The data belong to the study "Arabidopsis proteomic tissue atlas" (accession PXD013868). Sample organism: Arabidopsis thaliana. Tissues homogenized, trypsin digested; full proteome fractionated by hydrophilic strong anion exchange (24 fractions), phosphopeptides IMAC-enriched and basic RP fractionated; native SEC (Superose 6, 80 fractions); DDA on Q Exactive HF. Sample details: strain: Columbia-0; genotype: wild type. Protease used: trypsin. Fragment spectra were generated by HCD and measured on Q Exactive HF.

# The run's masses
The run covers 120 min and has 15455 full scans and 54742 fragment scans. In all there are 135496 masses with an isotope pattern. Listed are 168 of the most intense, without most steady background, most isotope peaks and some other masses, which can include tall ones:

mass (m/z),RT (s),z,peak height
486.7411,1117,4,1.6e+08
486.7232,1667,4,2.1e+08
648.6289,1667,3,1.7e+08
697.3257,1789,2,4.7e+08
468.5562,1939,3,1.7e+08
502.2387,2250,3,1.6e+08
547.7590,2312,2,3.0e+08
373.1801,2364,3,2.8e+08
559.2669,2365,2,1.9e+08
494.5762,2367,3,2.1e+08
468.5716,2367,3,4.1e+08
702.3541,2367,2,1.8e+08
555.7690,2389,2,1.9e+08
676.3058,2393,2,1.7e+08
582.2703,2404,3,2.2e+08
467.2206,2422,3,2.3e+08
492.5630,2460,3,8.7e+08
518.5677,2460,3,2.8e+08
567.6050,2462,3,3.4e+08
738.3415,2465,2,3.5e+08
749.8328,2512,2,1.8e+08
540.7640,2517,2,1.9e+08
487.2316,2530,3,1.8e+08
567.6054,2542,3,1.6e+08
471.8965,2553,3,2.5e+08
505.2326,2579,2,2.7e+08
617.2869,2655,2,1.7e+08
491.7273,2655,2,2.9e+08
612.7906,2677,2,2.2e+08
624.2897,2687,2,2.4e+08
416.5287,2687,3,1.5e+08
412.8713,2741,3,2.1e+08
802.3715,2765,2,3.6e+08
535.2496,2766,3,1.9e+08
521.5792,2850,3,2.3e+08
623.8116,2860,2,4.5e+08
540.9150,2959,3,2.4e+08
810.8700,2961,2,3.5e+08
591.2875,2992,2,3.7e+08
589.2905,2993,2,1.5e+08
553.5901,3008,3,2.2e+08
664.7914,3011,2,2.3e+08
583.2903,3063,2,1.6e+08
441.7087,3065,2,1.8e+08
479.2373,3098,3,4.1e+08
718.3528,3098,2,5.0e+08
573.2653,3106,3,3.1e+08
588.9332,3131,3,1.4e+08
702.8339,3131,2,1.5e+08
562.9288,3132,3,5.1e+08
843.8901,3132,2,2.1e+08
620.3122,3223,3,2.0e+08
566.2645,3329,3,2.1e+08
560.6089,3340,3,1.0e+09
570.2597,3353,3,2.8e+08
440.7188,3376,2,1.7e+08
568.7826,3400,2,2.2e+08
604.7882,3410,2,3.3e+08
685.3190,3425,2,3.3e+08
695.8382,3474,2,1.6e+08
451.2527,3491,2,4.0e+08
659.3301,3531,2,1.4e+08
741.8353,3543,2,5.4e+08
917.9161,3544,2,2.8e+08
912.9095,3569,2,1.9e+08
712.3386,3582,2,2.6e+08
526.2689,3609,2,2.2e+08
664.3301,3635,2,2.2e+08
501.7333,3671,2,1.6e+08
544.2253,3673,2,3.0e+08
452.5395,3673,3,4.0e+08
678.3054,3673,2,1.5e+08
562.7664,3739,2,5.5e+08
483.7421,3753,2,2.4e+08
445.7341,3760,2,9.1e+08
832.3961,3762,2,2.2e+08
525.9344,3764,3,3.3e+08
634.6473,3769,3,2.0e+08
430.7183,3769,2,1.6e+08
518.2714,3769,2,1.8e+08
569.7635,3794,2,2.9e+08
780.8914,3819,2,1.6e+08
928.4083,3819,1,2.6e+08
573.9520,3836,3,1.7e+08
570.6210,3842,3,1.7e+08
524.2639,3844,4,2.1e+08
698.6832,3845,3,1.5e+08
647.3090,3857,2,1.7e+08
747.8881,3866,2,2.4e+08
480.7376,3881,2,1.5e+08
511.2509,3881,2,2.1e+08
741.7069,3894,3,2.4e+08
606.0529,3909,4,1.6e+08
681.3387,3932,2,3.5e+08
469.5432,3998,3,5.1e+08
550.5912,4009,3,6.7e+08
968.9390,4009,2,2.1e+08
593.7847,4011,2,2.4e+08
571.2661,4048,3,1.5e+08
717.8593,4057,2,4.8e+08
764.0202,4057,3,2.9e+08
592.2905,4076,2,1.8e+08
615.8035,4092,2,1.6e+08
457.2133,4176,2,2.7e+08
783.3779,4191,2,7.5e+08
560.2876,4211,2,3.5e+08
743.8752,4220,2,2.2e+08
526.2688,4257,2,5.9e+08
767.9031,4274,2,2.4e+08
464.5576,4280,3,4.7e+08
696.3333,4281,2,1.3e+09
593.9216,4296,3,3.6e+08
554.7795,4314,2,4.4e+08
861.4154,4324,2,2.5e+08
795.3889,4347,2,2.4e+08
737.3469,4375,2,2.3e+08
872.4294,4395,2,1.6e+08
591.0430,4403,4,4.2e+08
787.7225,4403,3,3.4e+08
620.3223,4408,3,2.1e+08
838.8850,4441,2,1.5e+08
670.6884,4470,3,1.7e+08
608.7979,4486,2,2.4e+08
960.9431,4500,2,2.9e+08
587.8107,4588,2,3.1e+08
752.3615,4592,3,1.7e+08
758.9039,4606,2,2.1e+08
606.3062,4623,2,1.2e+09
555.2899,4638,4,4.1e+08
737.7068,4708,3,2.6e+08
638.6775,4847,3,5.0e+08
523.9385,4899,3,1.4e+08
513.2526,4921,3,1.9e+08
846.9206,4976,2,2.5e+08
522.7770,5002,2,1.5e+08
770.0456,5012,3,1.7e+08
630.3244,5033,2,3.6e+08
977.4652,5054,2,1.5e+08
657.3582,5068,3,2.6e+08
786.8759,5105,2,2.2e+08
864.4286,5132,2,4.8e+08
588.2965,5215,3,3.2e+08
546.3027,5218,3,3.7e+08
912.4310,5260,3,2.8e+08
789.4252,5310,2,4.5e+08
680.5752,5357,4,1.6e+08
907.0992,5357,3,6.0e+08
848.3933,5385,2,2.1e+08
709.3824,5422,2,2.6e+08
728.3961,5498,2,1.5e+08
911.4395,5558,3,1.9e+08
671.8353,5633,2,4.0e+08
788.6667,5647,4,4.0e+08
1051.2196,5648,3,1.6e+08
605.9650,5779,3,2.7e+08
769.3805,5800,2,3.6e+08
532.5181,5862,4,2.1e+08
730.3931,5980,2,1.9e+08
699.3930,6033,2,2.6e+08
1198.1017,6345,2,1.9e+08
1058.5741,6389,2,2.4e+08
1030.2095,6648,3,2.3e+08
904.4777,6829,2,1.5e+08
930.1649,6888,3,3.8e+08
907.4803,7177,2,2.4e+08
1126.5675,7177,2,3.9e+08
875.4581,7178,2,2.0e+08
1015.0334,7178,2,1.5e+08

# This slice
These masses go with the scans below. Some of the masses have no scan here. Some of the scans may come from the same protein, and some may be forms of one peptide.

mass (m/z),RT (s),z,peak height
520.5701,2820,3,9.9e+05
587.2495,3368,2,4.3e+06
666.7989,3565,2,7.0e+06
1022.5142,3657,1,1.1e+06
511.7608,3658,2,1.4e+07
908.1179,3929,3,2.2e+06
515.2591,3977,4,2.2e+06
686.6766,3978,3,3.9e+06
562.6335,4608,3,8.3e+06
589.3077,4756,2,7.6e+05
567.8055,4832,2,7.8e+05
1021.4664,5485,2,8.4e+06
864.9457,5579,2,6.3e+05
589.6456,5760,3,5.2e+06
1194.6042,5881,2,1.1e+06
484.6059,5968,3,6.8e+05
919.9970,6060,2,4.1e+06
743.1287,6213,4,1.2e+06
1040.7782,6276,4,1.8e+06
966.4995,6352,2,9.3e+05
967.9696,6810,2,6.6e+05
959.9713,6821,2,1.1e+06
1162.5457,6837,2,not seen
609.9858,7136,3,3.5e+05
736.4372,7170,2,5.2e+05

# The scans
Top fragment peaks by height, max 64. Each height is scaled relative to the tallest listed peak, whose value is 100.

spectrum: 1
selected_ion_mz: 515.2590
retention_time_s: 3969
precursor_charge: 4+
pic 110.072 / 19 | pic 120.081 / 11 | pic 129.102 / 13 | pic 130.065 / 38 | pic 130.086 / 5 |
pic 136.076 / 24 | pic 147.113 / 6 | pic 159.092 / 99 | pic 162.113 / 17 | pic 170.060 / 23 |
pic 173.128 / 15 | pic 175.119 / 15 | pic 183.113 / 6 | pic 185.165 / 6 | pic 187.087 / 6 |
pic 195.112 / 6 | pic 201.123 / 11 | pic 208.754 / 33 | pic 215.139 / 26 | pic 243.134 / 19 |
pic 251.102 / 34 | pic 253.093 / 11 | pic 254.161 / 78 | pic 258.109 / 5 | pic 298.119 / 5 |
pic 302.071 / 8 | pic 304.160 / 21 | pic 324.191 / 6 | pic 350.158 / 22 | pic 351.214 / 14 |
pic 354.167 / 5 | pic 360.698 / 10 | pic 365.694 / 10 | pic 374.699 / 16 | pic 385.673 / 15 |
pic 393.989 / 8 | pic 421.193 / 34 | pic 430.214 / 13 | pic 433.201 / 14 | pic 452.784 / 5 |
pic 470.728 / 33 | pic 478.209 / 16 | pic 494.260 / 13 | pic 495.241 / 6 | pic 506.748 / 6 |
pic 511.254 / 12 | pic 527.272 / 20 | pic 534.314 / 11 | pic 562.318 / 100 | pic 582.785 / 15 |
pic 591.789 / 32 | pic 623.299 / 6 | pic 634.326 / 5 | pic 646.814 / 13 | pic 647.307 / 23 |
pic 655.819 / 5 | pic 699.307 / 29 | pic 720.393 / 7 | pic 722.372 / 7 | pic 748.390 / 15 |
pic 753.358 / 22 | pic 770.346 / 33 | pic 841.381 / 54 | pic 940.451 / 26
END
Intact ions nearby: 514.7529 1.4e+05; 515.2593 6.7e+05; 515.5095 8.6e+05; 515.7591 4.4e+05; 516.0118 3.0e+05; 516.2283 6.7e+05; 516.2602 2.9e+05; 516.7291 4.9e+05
Matches:
1. RPPPNWQEIVAAHEEER | 99%
Protein: Zinc finger CCCH domain-containing protein 12 (At1g32360, Q9LQM3)
Peaks accounted for: 110.072 = H immonium, 159.092 = W immonium, 175.119 = y1, 195.112 = int(PP), 215.139 = int(EI-CO), 243.134 = int(EI), 254.161 = b2, 258.109 = int(QE), 304.160 = y2, 350.158 = y5++, 351.214 = b3, 365.694 = b6-H2O++, 374.699 = b6++, 385.673 = y6++, 421.193 = y7++, 430.214 = b7-NH3++, 433.201 = y3, 470.728 = y8++, 527.272 = y9++, 534.314 = a5, 562.318 = b5, 582.785 = y10-H2O++, 591.789 = y10++, 646.814 = y11-H2O++, 647.307 = y11-NH3++, 655.819 = y11++, 699.307 = y5, 720.393 = a6, 748.390 = b6, 770.346 = y6, 841.381 = y7, 940.451 = y8

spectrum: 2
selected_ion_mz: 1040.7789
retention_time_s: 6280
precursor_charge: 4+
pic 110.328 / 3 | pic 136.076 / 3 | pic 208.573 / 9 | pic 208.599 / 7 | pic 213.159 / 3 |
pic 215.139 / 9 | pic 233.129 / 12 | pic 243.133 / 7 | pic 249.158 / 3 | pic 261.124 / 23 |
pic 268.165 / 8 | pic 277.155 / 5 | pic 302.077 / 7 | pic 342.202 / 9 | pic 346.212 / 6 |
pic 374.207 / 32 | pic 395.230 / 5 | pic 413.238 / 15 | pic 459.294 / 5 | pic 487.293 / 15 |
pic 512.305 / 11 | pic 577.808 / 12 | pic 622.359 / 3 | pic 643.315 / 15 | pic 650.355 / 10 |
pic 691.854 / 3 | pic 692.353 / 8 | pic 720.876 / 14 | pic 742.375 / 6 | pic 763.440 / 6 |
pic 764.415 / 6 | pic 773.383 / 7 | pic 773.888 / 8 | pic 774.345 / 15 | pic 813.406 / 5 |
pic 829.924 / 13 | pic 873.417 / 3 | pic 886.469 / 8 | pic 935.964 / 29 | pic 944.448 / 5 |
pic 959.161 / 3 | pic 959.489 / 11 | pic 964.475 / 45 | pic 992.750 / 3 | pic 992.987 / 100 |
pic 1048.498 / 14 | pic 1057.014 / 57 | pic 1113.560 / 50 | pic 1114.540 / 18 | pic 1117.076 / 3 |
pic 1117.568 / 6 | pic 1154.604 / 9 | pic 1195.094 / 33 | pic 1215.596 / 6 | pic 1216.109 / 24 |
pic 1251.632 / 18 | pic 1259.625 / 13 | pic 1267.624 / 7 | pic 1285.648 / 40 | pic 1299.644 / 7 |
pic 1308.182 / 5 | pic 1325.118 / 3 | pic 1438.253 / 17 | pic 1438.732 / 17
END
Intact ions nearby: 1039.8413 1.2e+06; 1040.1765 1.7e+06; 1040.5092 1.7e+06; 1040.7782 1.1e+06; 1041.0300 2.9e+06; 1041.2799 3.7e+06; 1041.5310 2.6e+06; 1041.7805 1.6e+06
Matches:
1. EIVAVGKEEQAMPYLLYLQGGPGFEGPRPSEASGWIQR | 90%
Protein: AT3g61540/F2A19_140 (F2A19.140, Q9M314)
Peaks accounted for: 136.076 = Y immonium, 213.159 = int(IV), 215.139 = a2, 233.129 = int(PY-CO), 243.133 = b2, 249.158 = int(YL-CO), 261.124 = int(PY), 277.155 = int(YL), 342.202 = b3, 374.207 = int(PYL), 395.230 = b4-H2O, 413.238 = b4, 487.293 = int(PYLL), 512.305 = b5, 577.808 = b11++, 650.355 = int(PYLLY), 691.854 = b13++, 692.353 = y12++, 720.876 = y13++, 763.440 = int(PYLLYL), 773.383 = b14++, 773.888 = b14++ isotope, 829.924 = b15++, 886.469 = b16++, 935.964 = y17++, 959.161 = y26+++, 959.489 = b17-NH3++, 964.475 = y18++, 992.987 = y19++, 1048.498 = y20-NH3++, 1057.014 = y20++, 1113.560 = y21++, 1117.076 = b20++, 1117.568 = b20++ isotope, 1154.604 = b11, 1195.094 = y22++, 1251.632 = y23++, 1267.624 = b12-H2O, 1285.648 = b12, 1299.644 = y24-NH3++, 1308.182 = y24++

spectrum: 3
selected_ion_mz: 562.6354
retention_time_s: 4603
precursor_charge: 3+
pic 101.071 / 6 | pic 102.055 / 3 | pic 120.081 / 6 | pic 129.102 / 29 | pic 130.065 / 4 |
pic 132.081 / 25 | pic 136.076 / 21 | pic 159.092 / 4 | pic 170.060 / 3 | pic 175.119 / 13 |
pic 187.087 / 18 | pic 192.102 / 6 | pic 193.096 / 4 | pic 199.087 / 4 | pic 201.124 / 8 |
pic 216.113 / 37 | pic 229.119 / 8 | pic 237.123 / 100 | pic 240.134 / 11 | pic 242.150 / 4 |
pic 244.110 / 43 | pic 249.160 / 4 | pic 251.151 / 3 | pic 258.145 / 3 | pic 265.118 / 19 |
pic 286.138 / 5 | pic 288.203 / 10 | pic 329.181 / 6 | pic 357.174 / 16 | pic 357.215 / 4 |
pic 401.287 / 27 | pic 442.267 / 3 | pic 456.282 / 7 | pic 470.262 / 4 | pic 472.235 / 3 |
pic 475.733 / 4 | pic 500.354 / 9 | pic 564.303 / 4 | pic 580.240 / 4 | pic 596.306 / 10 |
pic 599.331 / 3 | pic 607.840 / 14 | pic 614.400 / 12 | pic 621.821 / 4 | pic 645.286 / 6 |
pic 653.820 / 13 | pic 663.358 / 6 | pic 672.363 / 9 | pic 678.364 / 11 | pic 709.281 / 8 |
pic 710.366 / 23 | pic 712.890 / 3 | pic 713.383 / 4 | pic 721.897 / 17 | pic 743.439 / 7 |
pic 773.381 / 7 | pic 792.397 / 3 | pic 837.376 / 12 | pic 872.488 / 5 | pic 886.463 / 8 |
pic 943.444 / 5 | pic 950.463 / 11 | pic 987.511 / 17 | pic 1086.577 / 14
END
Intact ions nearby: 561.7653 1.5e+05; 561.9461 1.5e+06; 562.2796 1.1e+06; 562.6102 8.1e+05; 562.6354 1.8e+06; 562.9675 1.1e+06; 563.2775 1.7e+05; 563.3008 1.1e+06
Matches:
1. GWVEKVDEENVLIR | 99%
Protein: Putative transcription elongation factor SPT5 homolog 1 (At4g08350, Q9STN3)
Peaks accounted for: 102.055 = E immonium, 159.092 = W immonium, 175.119 = y1, 216.113 = a2, 244.110 = b2, 288.203 = y2, 357.215 = int(VEK), 401.287 = y3, 456.282 = int(VEKV), 472.235 = b8++, 500.354 = y4, 599.331 = y10-NH3++, 607.840 = y10++, 614.400 = y5, 663.358 = y11-H2O++, 672.363 = y11++, 712.890 = y12-H2O++, 713.383 = y12-NH3++, 721.897 = y12++, 743.439 = y6, 872.488 = y7, 943.444 = b8, 987.511 = y8, 1086.577 = y9

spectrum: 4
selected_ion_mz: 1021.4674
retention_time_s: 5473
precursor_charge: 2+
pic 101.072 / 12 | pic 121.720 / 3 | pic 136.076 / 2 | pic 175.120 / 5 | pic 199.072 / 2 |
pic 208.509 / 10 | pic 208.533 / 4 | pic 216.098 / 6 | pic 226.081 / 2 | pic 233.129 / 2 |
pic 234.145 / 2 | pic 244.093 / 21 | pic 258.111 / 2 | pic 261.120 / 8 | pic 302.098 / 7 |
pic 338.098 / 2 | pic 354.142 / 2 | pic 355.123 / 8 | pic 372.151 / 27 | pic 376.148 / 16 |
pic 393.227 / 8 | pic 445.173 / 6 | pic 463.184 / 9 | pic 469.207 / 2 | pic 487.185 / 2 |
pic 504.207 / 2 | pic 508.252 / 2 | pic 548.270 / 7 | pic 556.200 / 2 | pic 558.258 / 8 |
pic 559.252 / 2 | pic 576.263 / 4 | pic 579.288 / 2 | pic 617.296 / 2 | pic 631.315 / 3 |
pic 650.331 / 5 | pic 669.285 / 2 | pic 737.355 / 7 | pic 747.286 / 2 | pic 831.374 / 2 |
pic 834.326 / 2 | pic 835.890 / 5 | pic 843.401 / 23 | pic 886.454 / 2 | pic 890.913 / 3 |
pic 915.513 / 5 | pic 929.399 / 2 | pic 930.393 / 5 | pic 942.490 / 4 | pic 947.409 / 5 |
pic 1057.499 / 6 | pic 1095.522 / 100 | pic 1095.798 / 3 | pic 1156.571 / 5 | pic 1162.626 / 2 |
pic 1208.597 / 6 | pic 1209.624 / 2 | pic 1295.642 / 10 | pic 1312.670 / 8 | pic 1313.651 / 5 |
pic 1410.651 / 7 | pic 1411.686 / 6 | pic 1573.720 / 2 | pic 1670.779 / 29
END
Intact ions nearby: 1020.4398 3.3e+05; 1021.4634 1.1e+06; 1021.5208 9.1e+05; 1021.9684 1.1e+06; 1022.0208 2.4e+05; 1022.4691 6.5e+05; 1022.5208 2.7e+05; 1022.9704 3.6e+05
Matches:
1. NEQPYDSIPNFSAADAFR | 99%
Protein: Protein FAM91A1 (C24_LOCUS3421, A0A5S9WLU8)
Peaks accounted for: 101.072 = Q immonium, 136.076 = Y immonium, 175.120 = y1, 216.098 = a2, 226.081 = b2-H2O, 244.093 = b2, 354.142 = b3-H2O, 355.123 = b3-NH3, 372.151 = b3, 376.148 = int(PYD), 393.227 = y3, 463.184 = int(PYDS), 469.207 = b4, 504.207 = int(QPYD), 508.252 = y4, 548.270 = y10++, 576.263 = int(PYDSI), 579.288 = y5, 650.331 = y6, 737.355 = y7, 747.286 = b6, 834.326 = b7, 835.890 = y15++, 890.913 = y16-H2O++, 929.399 = b8-H2O, 930.393 = b8-NH3, 947.409 = b8, 1095.522 = y10, 1208.597 = y11, 1295.642 = y12, 1410.651 = y13, 1573.720 = y14, 1670.779 = y15
Probably mixed in: VIMASEVGVVDVPPEDVMR (2+), giving 631.315 = b6, 843.401 = y7, 1057.499 = y9, 1156.571 = y10

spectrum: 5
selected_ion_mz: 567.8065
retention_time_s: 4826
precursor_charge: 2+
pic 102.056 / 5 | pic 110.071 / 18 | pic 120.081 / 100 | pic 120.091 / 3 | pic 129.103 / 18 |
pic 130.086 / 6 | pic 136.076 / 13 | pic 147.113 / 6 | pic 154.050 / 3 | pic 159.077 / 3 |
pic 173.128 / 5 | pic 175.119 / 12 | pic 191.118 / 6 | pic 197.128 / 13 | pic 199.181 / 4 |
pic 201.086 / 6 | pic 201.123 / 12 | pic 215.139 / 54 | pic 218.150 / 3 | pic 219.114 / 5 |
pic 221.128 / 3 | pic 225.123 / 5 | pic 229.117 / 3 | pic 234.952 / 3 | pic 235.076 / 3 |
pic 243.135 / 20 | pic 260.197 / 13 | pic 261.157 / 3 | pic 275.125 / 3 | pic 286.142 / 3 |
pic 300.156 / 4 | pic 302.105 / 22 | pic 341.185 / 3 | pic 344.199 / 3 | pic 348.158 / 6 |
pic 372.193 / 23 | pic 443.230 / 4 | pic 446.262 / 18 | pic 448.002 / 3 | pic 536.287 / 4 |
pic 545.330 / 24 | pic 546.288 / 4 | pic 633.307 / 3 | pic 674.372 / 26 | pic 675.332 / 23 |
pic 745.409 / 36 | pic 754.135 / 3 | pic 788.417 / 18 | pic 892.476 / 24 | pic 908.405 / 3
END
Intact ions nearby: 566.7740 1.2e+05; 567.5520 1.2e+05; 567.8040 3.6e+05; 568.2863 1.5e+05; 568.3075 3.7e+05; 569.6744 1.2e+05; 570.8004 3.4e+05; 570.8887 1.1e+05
Matches:
1. ELFAEVGELK | 99%
Protein: THO complex subunit 4A (ALY1, Q8L773)
Peaks accounted for: 102.056 = a1, 120.081 = F immonium, 129.103 = y1-H2O, 130.086 = y1-NH3, 147.113 = y1, 191.118 = int(FA-CO), 201.086 = int(AE), 215.139 = a2, 219.114 = int(FA), 225.123 = b2-H2O, 229.117 = int(EV), 243.135 = b2, 260.197 = y2, 286.142 = int(EVG), 300.156 = int(AEV), 372.193 = b3-H2O, 443.230 = b4-H2O, 446.262 = y4, 545.330 = y5, 674.372 = y6, 745.409 = y7, 892.476 = y8
Probably mixed in: LSM(ox)LEEIER (2+), giving 175.119 = y1, 201.123 = b2, 348.158 = b3, 546.288 = y4, 675.332 = y5, 788.417 = y6

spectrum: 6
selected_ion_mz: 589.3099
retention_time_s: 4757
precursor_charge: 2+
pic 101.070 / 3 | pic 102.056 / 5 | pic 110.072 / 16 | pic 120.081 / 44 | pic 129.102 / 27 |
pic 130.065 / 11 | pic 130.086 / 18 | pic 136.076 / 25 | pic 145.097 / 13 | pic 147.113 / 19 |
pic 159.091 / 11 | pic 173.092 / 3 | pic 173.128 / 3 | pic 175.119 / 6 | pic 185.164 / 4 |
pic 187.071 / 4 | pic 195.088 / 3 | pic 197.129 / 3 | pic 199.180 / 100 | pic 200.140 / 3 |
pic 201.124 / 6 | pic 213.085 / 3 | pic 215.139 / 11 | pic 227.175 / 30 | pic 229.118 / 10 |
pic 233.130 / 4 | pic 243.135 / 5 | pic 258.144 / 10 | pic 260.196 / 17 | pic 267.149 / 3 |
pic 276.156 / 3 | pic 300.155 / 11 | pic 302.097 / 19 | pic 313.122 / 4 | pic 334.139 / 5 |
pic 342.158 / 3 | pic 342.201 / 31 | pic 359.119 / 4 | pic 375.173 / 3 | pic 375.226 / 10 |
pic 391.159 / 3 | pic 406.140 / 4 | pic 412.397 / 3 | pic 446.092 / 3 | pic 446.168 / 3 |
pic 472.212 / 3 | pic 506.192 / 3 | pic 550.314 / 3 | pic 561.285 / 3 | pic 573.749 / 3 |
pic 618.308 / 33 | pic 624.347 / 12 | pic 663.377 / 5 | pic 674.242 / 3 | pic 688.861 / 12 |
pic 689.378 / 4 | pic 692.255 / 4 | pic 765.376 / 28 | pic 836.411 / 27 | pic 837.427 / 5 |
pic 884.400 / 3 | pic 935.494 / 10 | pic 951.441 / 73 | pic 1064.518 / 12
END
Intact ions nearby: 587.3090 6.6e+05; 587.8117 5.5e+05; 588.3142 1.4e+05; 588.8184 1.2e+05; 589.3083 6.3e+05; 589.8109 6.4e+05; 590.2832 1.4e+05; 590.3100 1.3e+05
Matches:
1. LLDAFGADDLK | 99%
Protein: hypothetical protein (AT9943_LOCUS93, A0A7G2DPA7)
Peaks accounted for: 120.081 = F immonium, 129.102 = y1-H2O, 130.086 = y1-NH3, 147.113 = y1, 187.071 = int(DA), 199.180 = a2, 201.124 = int(LD-CO), 227.175 = b2, 229.118 = int(LD), 260.196 = y2, 300.155 = int(LDA), 302.097 = int(ADD), 334.139 = int(DAF), 342.201 = b3, 359.119 = int(GADD), 375.226 = y3, 391.159 = int(DAFG), 561.285 = y5, 618.308 = y6, 765.376 = y7, 836.411 = y8, 951.441 = y9, 1064.518 = y10

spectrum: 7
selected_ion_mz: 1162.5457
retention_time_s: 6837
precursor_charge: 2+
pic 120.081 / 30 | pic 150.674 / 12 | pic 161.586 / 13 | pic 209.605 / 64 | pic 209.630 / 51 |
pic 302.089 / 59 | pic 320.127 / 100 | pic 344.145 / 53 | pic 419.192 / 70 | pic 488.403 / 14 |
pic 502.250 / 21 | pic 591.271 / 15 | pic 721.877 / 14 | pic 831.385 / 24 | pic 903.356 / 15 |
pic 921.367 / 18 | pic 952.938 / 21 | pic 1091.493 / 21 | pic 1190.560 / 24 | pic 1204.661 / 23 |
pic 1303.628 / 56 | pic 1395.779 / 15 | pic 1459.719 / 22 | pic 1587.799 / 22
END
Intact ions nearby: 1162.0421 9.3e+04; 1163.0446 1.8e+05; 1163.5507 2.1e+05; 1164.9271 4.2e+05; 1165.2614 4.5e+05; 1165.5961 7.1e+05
Matches:
1. DGFVMGEGAGVLVMESLEHAM(ox)K via the M+1 peak | 85%
Protein: 3-oxoacyl-[acyl-carrier-protein] synthase I, chloroplastic (KAS1, P52410)
Peaks accounted for: 120.081 = F immonium, 320.127 = b3, 419.192 = b4, 502.250 = y4, 903.356 = b10-H2O, 921.367 = b10, 952.938 = y18++, 1091.493 = y9, 1190.560 = y10, 1303.628 = y11, 1459.719 = y13, 1587.799 = y15

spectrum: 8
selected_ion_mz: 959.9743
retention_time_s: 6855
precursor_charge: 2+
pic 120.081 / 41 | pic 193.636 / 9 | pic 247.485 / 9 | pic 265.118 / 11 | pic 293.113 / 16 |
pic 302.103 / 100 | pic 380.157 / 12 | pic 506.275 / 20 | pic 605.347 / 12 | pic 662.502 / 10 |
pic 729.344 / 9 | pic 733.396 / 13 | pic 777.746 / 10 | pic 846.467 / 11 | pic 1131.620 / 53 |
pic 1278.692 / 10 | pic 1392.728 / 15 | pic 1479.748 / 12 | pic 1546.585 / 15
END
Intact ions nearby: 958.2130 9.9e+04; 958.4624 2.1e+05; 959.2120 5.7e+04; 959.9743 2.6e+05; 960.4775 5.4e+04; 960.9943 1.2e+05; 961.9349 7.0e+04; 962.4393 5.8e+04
Matches:
1. EYFSNFGEVLQVTVMR | 99%
Protein: Putative RNA-binding protein (RBGD2, O22791)
Peaks accounted for: 120.081 = F immonium, 265.118 = a2, 293.113 = b2, 506.275 = y4, 605.347 = y5, 733.396 = y6, 1131.620 = y10, 1278.692 = y11, 1392.728 = y12, 1479.748 = y13

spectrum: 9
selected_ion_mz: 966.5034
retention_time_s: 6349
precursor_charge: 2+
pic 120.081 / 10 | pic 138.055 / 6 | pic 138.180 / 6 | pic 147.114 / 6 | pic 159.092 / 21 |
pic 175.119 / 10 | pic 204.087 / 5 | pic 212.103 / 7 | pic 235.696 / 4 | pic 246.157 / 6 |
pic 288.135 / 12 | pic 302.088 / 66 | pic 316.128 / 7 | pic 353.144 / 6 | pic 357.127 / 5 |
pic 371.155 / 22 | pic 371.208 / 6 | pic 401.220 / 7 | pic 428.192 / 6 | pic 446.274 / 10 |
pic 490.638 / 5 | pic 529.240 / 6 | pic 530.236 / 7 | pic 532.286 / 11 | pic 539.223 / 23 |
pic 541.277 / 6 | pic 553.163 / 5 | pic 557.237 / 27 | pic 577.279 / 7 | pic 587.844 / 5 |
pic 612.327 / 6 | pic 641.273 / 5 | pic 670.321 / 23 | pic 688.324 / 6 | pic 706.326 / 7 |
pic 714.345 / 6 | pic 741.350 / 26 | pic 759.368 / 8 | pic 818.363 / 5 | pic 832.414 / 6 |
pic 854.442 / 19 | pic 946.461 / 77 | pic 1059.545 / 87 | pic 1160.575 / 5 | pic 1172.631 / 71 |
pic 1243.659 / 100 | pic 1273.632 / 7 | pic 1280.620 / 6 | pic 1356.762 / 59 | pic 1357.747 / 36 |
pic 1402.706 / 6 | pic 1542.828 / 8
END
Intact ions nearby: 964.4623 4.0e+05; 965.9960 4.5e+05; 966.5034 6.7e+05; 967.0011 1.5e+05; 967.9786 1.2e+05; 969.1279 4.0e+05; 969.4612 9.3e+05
Matches:
1. ESATWLAIINQEESLAR via the M+1 peak | 99%
Protein: Protein ETHYLENE INSENSITIVE 3 (EIN3, O24606)
Peaks accounted for: 159.092 = W immonium, 175.119 = y1, 246.157 = y2, 288.135 = int(TW), 371.155 = b4-H2O, 371.208 = int(WLA), 401.220 = int(TWL), 446.274 = y4, 557.237 = b5-H2O, 670.321 = b6-H2O, 688.324 = b6, 759.368 = b7, 832.414 = y7, 854.442 = b8-H2O, 946.461 = y8, 1059.545 = y9, 1172.631 = y10, 1243.659 = y11, 1356.762 = y12, 1542.828 = y13

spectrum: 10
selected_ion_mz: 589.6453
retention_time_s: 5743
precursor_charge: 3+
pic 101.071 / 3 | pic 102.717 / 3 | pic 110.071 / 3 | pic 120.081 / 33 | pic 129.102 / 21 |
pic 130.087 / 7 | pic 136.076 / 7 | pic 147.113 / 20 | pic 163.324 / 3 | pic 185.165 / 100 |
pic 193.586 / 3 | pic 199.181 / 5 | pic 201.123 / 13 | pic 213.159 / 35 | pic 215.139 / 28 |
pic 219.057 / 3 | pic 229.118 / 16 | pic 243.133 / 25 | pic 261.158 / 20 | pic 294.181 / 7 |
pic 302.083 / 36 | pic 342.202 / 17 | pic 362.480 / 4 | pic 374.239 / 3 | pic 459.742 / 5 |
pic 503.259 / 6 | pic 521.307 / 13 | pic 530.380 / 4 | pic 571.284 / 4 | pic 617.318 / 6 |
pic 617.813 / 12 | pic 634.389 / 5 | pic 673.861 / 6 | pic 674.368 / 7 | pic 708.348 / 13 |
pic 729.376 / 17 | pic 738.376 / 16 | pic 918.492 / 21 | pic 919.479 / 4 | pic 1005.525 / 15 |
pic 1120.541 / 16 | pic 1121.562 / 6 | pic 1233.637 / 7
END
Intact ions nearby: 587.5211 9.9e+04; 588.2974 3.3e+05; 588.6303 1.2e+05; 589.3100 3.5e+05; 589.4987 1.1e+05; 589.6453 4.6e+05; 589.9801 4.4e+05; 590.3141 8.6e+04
Matches: not identified

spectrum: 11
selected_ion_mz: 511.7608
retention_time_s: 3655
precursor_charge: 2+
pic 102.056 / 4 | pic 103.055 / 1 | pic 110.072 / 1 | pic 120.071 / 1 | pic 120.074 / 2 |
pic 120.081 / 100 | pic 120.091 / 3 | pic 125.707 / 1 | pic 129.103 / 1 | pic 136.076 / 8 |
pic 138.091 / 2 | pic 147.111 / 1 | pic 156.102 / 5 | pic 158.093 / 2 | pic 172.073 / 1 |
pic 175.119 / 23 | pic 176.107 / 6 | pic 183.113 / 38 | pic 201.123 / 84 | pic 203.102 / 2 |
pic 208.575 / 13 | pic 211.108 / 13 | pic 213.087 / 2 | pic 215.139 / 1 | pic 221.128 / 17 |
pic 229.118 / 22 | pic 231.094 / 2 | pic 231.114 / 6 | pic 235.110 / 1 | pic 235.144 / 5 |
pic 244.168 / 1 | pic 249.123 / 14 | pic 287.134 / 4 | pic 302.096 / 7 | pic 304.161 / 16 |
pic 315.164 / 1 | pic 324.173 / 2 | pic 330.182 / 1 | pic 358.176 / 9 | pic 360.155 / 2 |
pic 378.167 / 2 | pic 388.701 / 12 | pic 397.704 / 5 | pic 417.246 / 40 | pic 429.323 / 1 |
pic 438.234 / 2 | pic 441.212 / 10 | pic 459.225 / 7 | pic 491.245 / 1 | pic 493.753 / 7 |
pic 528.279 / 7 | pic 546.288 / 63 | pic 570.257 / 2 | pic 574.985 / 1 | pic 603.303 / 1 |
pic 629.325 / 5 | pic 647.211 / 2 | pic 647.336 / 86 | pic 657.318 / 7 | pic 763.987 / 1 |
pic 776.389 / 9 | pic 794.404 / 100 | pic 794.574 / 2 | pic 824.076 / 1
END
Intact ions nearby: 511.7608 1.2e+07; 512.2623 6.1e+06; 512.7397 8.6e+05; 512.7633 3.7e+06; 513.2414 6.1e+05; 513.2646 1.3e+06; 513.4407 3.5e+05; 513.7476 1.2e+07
Matches:
1. EVFTELER | 99%
Protein: Wall-associated receptor kinase-like 17 (WAKL17, Q9M092) (or a close relative)
Peaks accounted for: 102.056 = a1, 120.081 = F immonium, 158.093 = y1-NH3, 175.119 = y1, 201.123 = a2, 211.108 = b2-H2O, 221.128 = int(FT-CO), 229.118 = b2, 231.114 = int(FT-H2O), 249.123 = int(FT), 287.134 = y2-NH3, 304.161 = y2, 315.164 = y5-H2O++, 324.173 = y5++, 358.176 = b3-H2O, 360.155 = int(FTE-H2O), 378.167 = int(FTE), 388.701 = y6-H2O++, 397.704 = y6++, 417.246 = y3, 438.234 = y7-H2O++, 459.225 = b4-H2O, 528.279 = y4-H2O, 546.288 = y4, 629.325 = y5-H2O, 647.336 = y5, 776.389 = y6-H2O, 794.404 = y6

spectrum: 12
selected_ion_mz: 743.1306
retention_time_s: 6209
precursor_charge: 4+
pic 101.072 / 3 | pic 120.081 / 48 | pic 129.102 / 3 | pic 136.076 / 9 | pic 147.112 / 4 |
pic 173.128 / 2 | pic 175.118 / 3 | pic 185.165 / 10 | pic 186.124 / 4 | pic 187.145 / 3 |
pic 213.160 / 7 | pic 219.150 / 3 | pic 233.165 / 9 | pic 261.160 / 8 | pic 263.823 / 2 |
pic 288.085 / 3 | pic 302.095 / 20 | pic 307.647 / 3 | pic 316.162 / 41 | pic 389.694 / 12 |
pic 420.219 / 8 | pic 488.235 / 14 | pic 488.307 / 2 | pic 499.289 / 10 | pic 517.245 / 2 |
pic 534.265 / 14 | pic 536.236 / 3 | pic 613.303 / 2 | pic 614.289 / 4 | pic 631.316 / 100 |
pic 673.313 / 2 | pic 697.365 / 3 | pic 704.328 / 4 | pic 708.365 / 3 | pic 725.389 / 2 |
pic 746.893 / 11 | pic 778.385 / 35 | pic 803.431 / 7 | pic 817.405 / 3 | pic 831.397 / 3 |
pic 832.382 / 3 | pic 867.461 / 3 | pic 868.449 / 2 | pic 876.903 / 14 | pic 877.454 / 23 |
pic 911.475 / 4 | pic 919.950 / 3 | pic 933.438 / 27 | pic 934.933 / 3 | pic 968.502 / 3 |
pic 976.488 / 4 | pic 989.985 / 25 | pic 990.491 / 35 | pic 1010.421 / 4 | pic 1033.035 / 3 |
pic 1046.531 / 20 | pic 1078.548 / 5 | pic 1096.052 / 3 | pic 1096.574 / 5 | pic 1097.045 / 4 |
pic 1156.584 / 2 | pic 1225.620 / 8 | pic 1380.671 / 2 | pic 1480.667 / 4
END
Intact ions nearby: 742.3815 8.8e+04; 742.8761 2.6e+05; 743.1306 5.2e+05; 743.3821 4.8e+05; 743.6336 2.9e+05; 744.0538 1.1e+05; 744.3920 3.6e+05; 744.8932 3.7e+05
Matches:
1. GKAELPEIEFEHPDC(cam)LLLVFPNGTSR via the M+1 peak | 99%
Protein: hypothetical protein (AT9943_LOCUS93, A0A7G2DPA7)
Peaks accounted for: 120.081 = b3-H2O++, 175.118 = y1, 185.165 = int(LV-CO), 186.124 = b2, 213.160 = int(LV), 307.647 = y6-NH3++, 316.162 = y6++, 389.694 = y7++, 420.219 = y4, 499.289 = b5, 517.245 = y5-NH3, 534.265 = y5, 613.303 = y6-H2O, 614.289 = y6-NH3, 631.316 = y6, 708.365 = b7-NH3, 725.389 = b7, 778.385 = y7, 876.903 = b15++, 877.454 = y8, 933.438 = b16++, 989.985 = b17++, 990.491 = b17++ isotope, 1046.531 = b18++, 1096.052 = b19++, 1096.574 = b10-H2O, 1225.620 = b11-H2O, 1380.671 = b12

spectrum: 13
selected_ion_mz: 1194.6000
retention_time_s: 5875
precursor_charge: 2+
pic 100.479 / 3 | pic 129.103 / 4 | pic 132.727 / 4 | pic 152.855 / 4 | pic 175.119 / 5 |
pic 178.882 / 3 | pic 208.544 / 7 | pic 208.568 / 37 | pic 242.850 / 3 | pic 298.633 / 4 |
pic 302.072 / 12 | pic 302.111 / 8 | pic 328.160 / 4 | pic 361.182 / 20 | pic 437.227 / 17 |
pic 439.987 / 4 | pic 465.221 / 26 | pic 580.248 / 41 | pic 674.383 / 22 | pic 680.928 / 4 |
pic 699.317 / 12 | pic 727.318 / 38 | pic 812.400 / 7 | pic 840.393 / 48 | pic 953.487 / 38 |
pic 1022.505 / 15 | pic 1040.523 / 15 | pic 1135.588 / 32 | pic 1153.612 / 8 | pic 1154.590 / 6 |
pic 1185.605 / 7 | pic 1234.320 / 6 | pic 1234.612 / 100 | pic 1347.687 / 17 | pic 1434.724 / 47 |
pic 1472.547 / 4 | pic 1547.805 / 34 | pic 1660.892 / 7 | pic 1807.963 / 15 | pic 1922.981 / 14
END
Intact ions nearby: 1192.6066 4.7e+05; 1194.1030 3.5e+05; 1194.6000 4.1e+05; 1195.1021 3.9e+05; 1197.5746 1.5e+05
Matches:
1. AANAHDFIISLPQGYDTLVGER via the M+1 peak | 99%
Protein: ABC transporter B family member 28 (ABCB28, Q8LPQ6)
Peaks accounted for: 175.119 = y1, 328.160 = b4, 361.182 = y3, 437.227 = a5, 465.221 = b5, 580.248 = b6, 674.383 = y6, 699.317 = a7, 727.318 = b7, 812.400 = a8, 840.393 = b8, 953.487 = b9, 1022.505 = b10-H2O, 1040.523 = b10, 1135.588 = b11-H2O, 1153.612 = b11, 1185.605 = p-NH3++, 1234.612 = y11, 1347.687 = y12, 1434.724 = y13, 1547.805 = y14, 1660.892 = y15, 1807.963 = y16, 1922.981 = y17

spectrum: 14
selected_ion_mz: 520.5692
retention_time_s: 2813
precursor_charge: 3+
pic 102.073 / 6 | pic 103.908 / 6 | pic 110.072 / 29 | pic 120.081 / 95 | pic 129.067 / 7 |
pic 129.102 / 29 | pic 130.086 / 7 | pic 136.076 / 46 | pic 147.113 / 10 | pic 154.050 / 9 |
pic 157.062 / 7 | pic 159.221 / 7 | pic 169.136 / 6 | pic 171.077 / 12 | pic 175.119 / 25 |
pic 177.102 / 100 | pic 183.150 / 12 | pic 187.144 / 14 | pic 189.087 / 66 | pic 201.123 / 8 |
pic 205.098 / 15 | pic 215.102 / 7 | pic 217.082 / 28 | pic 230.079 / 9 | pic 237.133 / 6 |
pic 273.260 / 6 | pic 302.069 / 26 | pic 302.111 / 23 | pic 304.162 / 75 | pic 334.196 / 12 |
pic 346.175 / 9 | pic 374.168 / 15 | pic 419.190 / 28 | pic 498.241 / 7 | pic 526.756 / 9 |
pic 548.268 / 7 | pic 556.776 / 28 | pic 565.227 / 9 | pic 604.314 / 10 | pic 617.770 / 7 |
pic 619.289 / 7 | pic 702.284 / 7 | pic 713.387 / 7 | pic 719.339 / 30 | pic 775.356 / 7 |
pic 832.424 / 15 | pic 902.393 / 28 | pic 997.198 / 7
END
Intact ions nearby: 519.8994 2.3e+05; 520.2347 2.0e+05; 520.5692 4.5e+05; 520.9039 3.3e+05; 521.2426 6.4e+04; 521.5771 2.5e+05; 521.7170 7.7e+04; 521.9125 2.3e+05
Matches:
1. GFSSEGYIDGKN(deam)ER | 99%
Protein: 3-oxoacyl-[acyl-carrier-protein] synthase I, chloroplastic (KAS1, P52410)
Peaks accounted for: 120.081 = F immonium, 136.076 = Y immonium, 175.119 = y1, 177.102 = a2, 189.087 = int(SE-CO), 205.098 = b2, 217.082 = int(SE), 304.162 = y2, 419.190 = y3, 498.241 = y8++, 526.756 = y9++, 565.227 = b6, 719.339 = y6, 832.424 = y7

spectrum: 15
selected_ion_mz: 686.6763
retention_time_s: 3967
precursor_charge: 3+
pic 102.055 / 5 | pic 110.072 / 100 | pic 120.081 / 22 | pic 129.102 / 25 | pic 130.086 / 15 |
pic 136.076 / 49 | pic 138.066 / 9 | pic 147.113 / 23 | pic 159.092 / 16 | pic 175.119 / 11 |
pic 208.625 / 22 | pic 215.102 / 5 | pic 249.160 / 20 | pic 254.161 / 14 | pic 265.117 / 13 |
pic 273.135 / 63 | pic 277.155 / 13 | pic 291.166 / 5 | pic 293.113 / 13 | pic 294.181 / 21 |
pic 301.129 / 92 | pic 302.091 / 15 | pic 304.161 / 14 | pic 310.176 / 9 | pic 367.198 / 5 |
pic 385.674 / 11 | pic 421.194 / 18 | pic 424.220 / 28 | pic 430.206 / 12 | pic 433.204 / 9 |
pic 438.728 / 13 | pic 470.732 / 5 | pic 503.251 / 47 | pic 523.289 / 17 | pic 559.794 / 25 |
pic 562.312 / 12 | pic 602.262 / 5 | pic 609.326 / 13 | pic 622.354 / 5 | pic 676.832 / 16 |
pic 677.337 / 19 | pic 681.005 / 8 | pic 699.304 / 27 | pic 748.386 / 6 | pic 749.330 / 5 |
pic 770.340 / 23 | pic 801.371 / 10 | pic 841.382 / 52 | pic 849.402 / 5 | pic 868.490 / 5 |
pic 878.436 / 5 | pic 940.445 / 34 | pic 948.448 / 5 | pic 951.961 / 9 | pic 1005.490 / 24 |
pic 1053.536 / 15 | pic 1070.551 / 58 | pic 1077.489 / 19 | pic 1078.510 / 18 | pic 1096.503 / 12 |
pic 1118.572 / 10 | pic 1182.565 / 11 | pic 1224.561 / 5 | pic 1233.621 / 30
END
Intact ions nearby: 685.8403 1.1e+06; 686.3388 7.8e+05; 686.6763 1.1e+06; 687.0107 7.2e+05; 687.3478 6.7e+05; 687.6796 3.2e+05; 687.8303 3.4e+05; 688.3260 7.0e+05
Same neutral mass as scan 1, at another charge and at about the same time. Recurring here: that scan's y3, y5, y6, y6++, y7, y7++, y8 and y8++.
Matches:
1. RPPPNWQEIVAAHEEER | 99%
Protein: Zinc finger CCCH domain-containing protein 12 (At1g32360, Q9LQM3)
Peaks accounted for: 102.055 = E immonium, 110.072 = H immonium, 159.092 = W immonium, 175.119 = y1, 254.161 = b2, 304.161 = y2, 385.674 = y6++, 421.194 = y7++, 430.206 = b7-NH3++, 433.204 = y3, 438.728 = b7++, 470.732 = y8++, 503.251 = b8++, 559.794 = b9++, 562.312 = b5, 609.326 = b10++, 681.005 = p-NH3+++, 699.304 = y5, 748.386 = b6, 770.340 = y6, 841.382 = y7, 940.445 = y8, 1005.490 = b8, 1053.536 = y9, 1118.572 = b9, 1182.565 = y10
Probably mixed in: HYSDVFVVGGYK (2+), giving 147.113 = y1, 301.129 = b2, 310.176 = y2, 367.198 = y3, 424.220 = y4, 523.289 = y5, 622.354 = y6, 749.330 = b6, 868.490 = y8, 1070.551 = y10, 1224.561 = b11, 1233.621 = y11

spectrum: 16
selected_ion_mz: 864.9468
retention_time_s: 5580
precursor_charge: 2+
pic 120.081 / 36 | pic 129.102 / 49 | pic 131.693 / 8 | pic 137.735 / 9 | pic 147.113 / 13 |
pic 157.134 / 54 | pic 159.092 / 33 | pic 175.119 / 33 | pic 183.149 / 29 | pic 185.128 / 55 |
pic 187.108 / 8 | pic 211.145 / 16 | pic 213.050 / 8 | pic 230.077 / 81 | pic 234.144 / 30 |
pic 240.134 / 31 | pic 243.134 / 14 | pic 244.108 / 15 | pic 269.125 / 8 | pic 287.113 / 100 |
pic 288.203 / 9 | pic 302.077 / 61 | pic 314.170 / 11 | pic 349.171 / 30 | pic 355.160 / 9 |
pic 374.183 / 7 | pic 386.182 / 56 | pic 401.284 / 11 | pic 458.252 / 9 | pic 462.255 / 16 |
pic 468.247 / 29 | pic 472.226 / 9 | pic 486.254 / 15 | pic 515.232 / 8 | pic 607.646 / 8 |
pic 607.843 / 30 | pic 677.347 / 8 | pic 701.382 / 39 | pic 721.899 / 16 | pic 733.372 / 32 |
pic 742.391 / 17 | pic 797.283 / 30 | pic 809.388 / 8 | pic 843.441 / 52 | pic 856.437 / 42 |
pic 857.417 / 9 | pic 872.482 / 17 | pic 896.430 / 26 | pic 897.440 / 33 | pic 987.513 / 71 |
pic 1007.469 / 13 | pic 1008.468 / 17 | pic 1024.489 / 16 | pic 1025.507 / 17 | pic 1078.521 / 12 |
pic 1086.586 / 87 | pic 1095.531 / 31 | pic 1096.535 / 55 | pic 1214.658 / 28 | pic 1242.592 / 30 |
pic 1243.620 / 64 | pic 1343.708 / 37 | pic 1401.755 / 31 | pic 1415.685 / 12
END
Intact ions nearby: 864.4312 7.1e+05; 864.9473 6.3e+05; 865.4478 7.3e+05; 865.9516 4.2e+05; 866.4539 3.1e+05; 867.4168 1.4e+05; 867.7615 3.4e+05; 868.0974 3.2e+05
Against scan 3, this peptide measures about 42.99 Da heavier. Shared peaks include scan 3's y1, y2, y3, y7, y8, y9, y10++ and y12++. Shifted by that mass: that scan's b2 to 287.113.
Matches:
1. (carb)-GWVEKVDEENVLIR | 75%
Protein: Putative transcription elongation factor SPT5 homolog 1 (At4g08350, Q9STN3), if the peptide is right
Peaks accounted for: 159.092 = W immonium, 175.119 = y1, 287.113 = b2, 288.203 = y2, 386.182 = b3, 401.284 = y3, 515.232 = b4, 607.843 = y10++, 721.899 = y12++, 742.391 = b6, 856.437 = p-NH3++, 857.417 = b7, 872.482 = y7, 987.513 = y8, 1086.586 = y9, 1214.658 = y10, 1343.708 = y11

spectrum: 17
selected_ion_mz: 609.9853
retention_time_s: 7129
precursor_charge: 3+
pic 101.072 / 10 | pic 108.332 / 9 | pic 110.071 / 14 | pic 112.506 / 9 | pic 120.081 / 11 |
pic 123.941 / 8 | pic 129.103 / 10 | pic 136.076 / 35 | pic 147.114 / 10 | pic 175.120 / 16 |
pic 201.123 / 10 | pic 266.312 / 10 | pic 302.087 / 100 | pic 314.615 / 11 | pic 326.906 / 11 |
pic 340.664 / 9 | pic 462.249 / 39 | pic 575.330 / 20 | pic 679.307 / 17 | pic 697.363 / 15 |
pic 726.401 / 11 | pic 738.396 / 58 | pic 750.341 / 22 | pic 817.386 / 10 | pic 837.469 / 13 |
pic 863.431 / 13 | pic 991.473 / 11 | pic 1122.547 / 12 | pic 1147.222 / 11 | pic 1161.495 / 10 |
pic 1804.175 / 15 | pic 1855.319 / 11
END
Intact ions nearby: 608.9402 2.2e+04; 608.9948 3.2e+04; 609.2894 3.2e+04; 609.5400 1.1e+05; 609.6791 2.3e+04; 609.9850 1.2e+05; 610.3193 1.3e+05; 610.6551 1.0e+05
Matches:
1. HESPLDAIQVYLGMVR | 99%
Protein: Pentatricopeptide repeat-containing protein At1g77170, mitochondrial (PCMP-E21, Q3ECB8)
Peaks accounted for: 101.072 = Q immonium, 110.071 = H immonium, 136.076 = Y immonium, 175.120 = y1, 462.249 = y4, 575.330 = y5, 679.307 = b6, 738.396 = y6, 750.341 = b7, 837.469 = y7, 863.431 = b8, 991.473 = b9

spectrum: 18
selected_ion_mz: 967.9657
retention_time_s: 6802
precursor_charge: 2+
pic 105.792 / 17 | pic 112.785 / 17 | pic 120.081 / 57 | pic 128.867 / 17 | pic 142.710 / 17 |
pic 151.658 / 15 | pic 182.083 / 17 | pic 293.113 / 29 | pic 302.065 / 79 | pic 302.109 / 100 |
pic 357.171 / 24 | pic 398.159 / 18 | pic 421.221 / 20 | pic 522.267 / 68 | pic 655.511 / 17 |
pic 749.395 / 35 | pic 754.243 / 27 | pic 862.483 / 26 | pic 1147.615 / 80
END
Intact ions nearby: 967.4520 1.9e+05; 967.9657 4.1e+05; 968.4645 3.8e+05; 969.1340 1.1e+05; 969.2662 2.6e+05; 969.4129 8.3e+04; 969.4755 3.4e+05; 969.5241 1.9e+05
Relative to scan 8, the neutral mass is about 15.98 Da heavier. The peaks in common include that scan's b2. Moved by the same mass: scan 8's y4 to 522.267, y6 to 749.395, y10 to 1147.615.
Matches:
1. EYFSNFGEVLQVTVM(ox)R | 90%
Protein: Putative RNA-binding protein (RBGD2, O22791)
Peaks accounted for: 120.081 = F immonium, 293.113 = b2, 421.221 = y3, 522.267 = y4, 749.395 = y6, 862.483 = y7, 1147.615 = y10

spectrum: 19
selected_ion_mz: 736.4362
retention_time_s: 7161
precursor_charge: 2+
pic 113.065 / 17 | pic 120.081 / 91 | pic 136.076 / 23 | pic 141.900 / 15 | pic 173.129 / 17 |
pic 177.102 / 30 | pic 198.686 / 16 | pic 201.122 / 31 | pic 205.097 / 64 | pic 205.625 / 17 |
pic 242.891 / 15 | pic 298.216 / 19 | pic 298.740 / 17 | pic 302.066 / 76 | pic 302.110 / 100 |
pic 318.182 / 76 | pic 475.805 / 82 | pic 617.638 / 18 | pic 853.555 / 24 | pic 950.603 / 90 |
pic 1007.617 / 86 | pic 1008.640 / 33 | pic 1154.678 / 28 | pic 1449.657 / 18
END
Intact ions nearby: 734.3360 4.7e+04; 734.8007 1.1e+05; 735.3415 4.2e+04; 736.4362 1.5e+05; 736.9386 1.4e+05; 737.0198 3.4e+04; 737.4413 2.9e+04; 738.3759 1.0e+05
Matches:
1. GFIFGPPIALAIGAK | 45%
2. GFLFGPPIALAIGAK | 45%
These differ only by I and L, which have the same mass.
Protein: Adenine phosphoribosyltransferase 1, chloroplastic (APT1, P31166) (or a close relative)
Peaks accounted for (best match): 120.081 = F immonium, 177.102 = a2, 201.122 = y2-NH3, 205.097 = b2, 318.182 = b3, 475.805 = y10++, 853.555 = y9, 950.603 = y10, 1007.617 = y11, 1154.678 = y12

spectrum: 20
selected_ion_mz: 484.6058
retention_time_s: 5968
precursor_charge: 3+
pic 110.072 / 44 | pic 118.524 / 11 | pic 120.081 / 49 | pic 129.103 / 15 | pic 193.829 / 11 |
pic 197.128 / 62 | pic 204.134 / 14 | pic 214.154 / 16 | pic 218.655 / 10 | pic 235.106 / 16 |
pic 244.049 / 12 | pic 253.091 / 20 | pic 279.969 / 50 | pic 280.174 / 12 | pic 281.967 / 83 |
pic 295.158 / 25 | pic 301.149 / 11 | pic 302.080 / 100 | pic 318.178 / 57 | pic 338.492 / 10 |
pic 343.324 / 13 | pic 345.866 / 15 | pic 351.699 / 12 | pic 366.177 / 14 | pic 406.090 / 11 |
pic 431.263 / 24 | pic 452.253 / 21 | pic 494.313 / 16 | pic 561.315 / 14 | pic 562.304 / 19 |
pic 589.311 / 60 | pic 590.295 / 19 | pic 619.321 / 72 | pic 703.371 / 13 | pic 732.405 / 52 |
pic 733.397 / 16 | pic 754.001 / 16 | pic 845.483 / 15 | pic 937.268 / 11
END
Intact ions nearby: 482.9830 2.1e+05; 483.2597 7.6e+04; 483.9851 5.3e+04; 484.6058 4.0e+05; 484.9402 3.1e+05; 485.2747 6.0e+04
Matches:
1. QIIDHLLGMINGK | 99%
Protein: AT3g61540/F2A19_140 (F2A19.140, Q9M314)
Peaks accounted for: 110.072 = H immonium, 129.103 = y1-H2O, 204.134 = y2, 214.154 = a2, 253.091 = int(DH), 295.158 = b5-H2O++, 301.149 = y3-NH3, 318.178 = y3, 351.699 = b6-H2O++, 366.177 = int(IDH), 431.263 = y4, 452.253 = b4-H2O, 562.304 = y5, 589.311 = b5-H2O, 590.295 = b5-NH3, 619.321 = y6, 703.371 = b6-NH3, 732.405 = y7, 845.483 = y8

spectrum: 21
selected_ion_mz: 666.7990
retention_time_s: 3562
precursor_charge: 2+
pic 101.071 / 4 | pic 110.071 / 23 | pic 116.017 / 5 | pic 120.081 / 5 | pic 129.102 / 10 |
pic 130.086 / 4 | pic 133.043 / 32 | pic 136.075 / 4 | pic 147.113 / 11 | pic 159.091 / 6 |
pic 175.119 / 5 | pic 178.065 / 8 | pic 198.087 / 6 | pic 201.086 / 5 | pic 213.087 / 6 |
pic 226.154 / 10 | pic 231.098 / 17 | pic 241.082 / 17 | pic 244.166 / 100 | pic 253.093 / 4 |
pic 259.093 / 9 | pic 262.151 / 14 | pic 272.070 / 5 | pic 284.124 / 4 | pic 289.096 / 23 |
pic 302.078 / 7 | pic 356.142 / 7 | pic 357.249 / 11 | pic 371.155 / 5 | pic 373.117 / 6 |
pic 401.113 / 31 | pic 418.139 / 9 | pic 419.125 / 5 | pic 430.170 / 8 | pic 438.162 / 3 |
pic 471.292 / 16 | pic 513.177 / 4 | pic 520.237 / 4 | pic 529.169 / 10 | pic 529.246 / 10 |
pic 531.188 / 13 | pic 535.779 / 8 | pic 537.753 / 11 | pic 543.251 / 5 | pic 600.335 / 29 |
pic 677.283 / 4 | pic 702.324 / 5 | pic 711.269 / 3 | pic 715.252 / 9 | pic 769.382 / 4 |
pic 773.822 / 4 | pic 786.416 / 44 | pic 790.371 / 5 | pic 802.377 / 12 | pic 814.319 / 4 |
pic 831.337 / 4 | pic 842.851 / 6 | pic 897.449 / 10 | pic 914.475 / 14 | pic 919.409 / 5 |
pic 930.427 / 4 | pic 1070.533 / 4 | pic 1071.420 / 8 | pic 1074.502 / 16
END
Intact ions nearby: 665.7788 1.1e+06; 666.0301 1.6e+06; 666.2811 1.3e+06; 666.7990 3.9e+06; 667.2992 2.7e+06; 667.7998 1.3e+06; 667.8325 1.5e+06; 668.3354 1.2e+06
Matches:
1. EEC(cam)QWENLPK | 99%
Protein: Protein FAM91A1 (C24_LOCUS3421, A0A5S9WLU8)
Peaks accounted for: 101.071 = Q immonium, 129.102 = y1-H2O, 130.086 = y1-NH3, 133.043 = C(cam) immonium, 147.113 = y1, 159.091 = W immonium, 226.154 = y2-H2O, 231.098 = a2, 241.082 = b2-H2O, 244.166 = y2, 259.093 = b2, 289.096 = int(C(cam)Q), 357.249 = y3, 401.113 = b3-H2O, 418.139 = int(EC(cam)Q), 419.125 = b3, 430.170 = int(WEN), 471.292 = y4, 529.169 = b4-H2O, 529.246 = y8-NH3++, 537.753 = y8++, 600.335 = y5, 715.252 = b5-H2O, 769.382 = y6-NH3, 786.416 = y6, 897.449 = y7-NH3, 914.475 = y7, 1071.420 = b8-H2O, 1074.502 = y8

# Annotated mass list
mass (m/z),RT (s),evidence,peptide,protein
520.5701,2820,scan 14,GFSSEGYIDGKN(deam)ER,KAS1
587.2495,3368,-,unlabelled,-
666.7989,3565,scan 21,EEC(cam)QWENLPK,Protein FAM91A1 (A0A5S9WLU8)
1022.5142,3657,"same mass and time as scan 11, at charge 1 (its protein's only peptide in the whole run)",EVFTELER,WAKL17 (or a close relative) (rests on one peptide)
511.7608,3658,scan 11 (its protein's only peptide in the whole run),EVFTELER,WAKL17 (or a close relative) (rests on one peptide)
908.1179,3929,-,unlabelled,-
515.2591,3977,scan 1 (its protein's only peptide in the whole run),RPPPNWQEIVAAHEEER,At1g32360 (rests on one peptide)
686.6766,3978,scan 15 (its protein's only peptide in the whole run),RPPPNWQEIVAAHEEER,At1g32360 (rests on one peptide)
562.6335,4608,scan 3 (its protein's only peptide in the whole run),GWVEKVDEENVLIR,At4g08350 (rests on one peptide)
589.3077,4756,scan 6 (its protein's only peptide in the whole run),LLDAFGADDLK,hypothetical protein (A0A7G2DPA7) (rests on one peptide)
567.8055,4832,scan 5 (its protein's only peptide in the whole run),ELFAEVGELK,ALY1 (rests on one peptide)
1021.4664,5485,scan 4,NEQPYDSIPNFSAADAFR,Protein FAM91A1 (A0A5S9WLU8)
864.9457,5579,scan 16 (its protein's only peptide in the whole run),(carb)-GWVEKVDEENVLIR (uncertain),"At4g08350, if the peptide is right (rests on one peptide)"
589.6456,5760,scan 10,unlabelled,-
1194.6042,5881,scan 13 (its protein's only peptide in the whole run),AANAHDFIISLPQGYDTLVGER via the M+1 peak,ABCB28 (rests on one peptide)
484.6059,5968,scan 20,QIIDHLLGMINGK,F2A19.140
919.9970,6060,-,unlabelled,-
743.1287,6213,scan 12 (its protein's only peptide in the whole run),GKAELPEIEFEHPDC(cam)LLLVFPNGTSR via the M+1 peak,hypothetical protein (A0A7G2DPA7) (rests on one peptide)
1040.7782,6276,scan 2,EIVAVGKEEQAMPYLLYLQGGPGFEGPRPSEASGWIQR,F2A19.140
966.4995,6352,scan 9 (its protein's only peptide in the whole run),ESATWLAIINQEESLAR via the M+1 peak,EIN3 (rests on one peptide)
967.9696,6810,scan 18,EYFSNFGEVLQVTVM(ox)R,RBGD2
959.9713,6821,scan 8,EYFSNFGEVLQVTVMR,RBGD2
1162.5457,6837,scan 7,DGFVMGEGAGVLVMESLEHAM(ox)K via the M+1 peak,KAS1
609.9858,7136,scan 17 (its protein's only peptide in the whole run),HESPLDAIQVYLGMVR,PCMP-E21 (rests on one peptide)
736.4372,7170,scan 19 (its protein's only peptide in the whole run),GFIFGPPIALAIGAK (I or L uncertain),APT1 (or a close relative) (rests on one peptide)

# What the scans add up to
- Scans 2 and 20: 2 peptides of AT3g61540/F2A19_140 (F2A19.140, Q9M314). These scans cover residues 106-143 and 499-511 of its 515 residues.
- Scans 4 and 21: 2 peptides of Protein FAM91A1 (C24_LOCUS3421, A0A5S9WLU8). These scans cover residues 68-77 and 163-180 of its 1054 residues.
- Scans 6 and 12: 2 peptides of hypothetical protein (AT9943_LOCUS93, A0A7G2DPA7). These scans cover residues 537-547 and 562-587 of its 902 residues.
- Scans 7 and 14: 2 peptides of 3-oxoacyl-[acyl-carrier-protein] synthase I, chloroplastic (KAS1, P52410). These scans cover residues 113-126 and 288-309 of its 473 residues.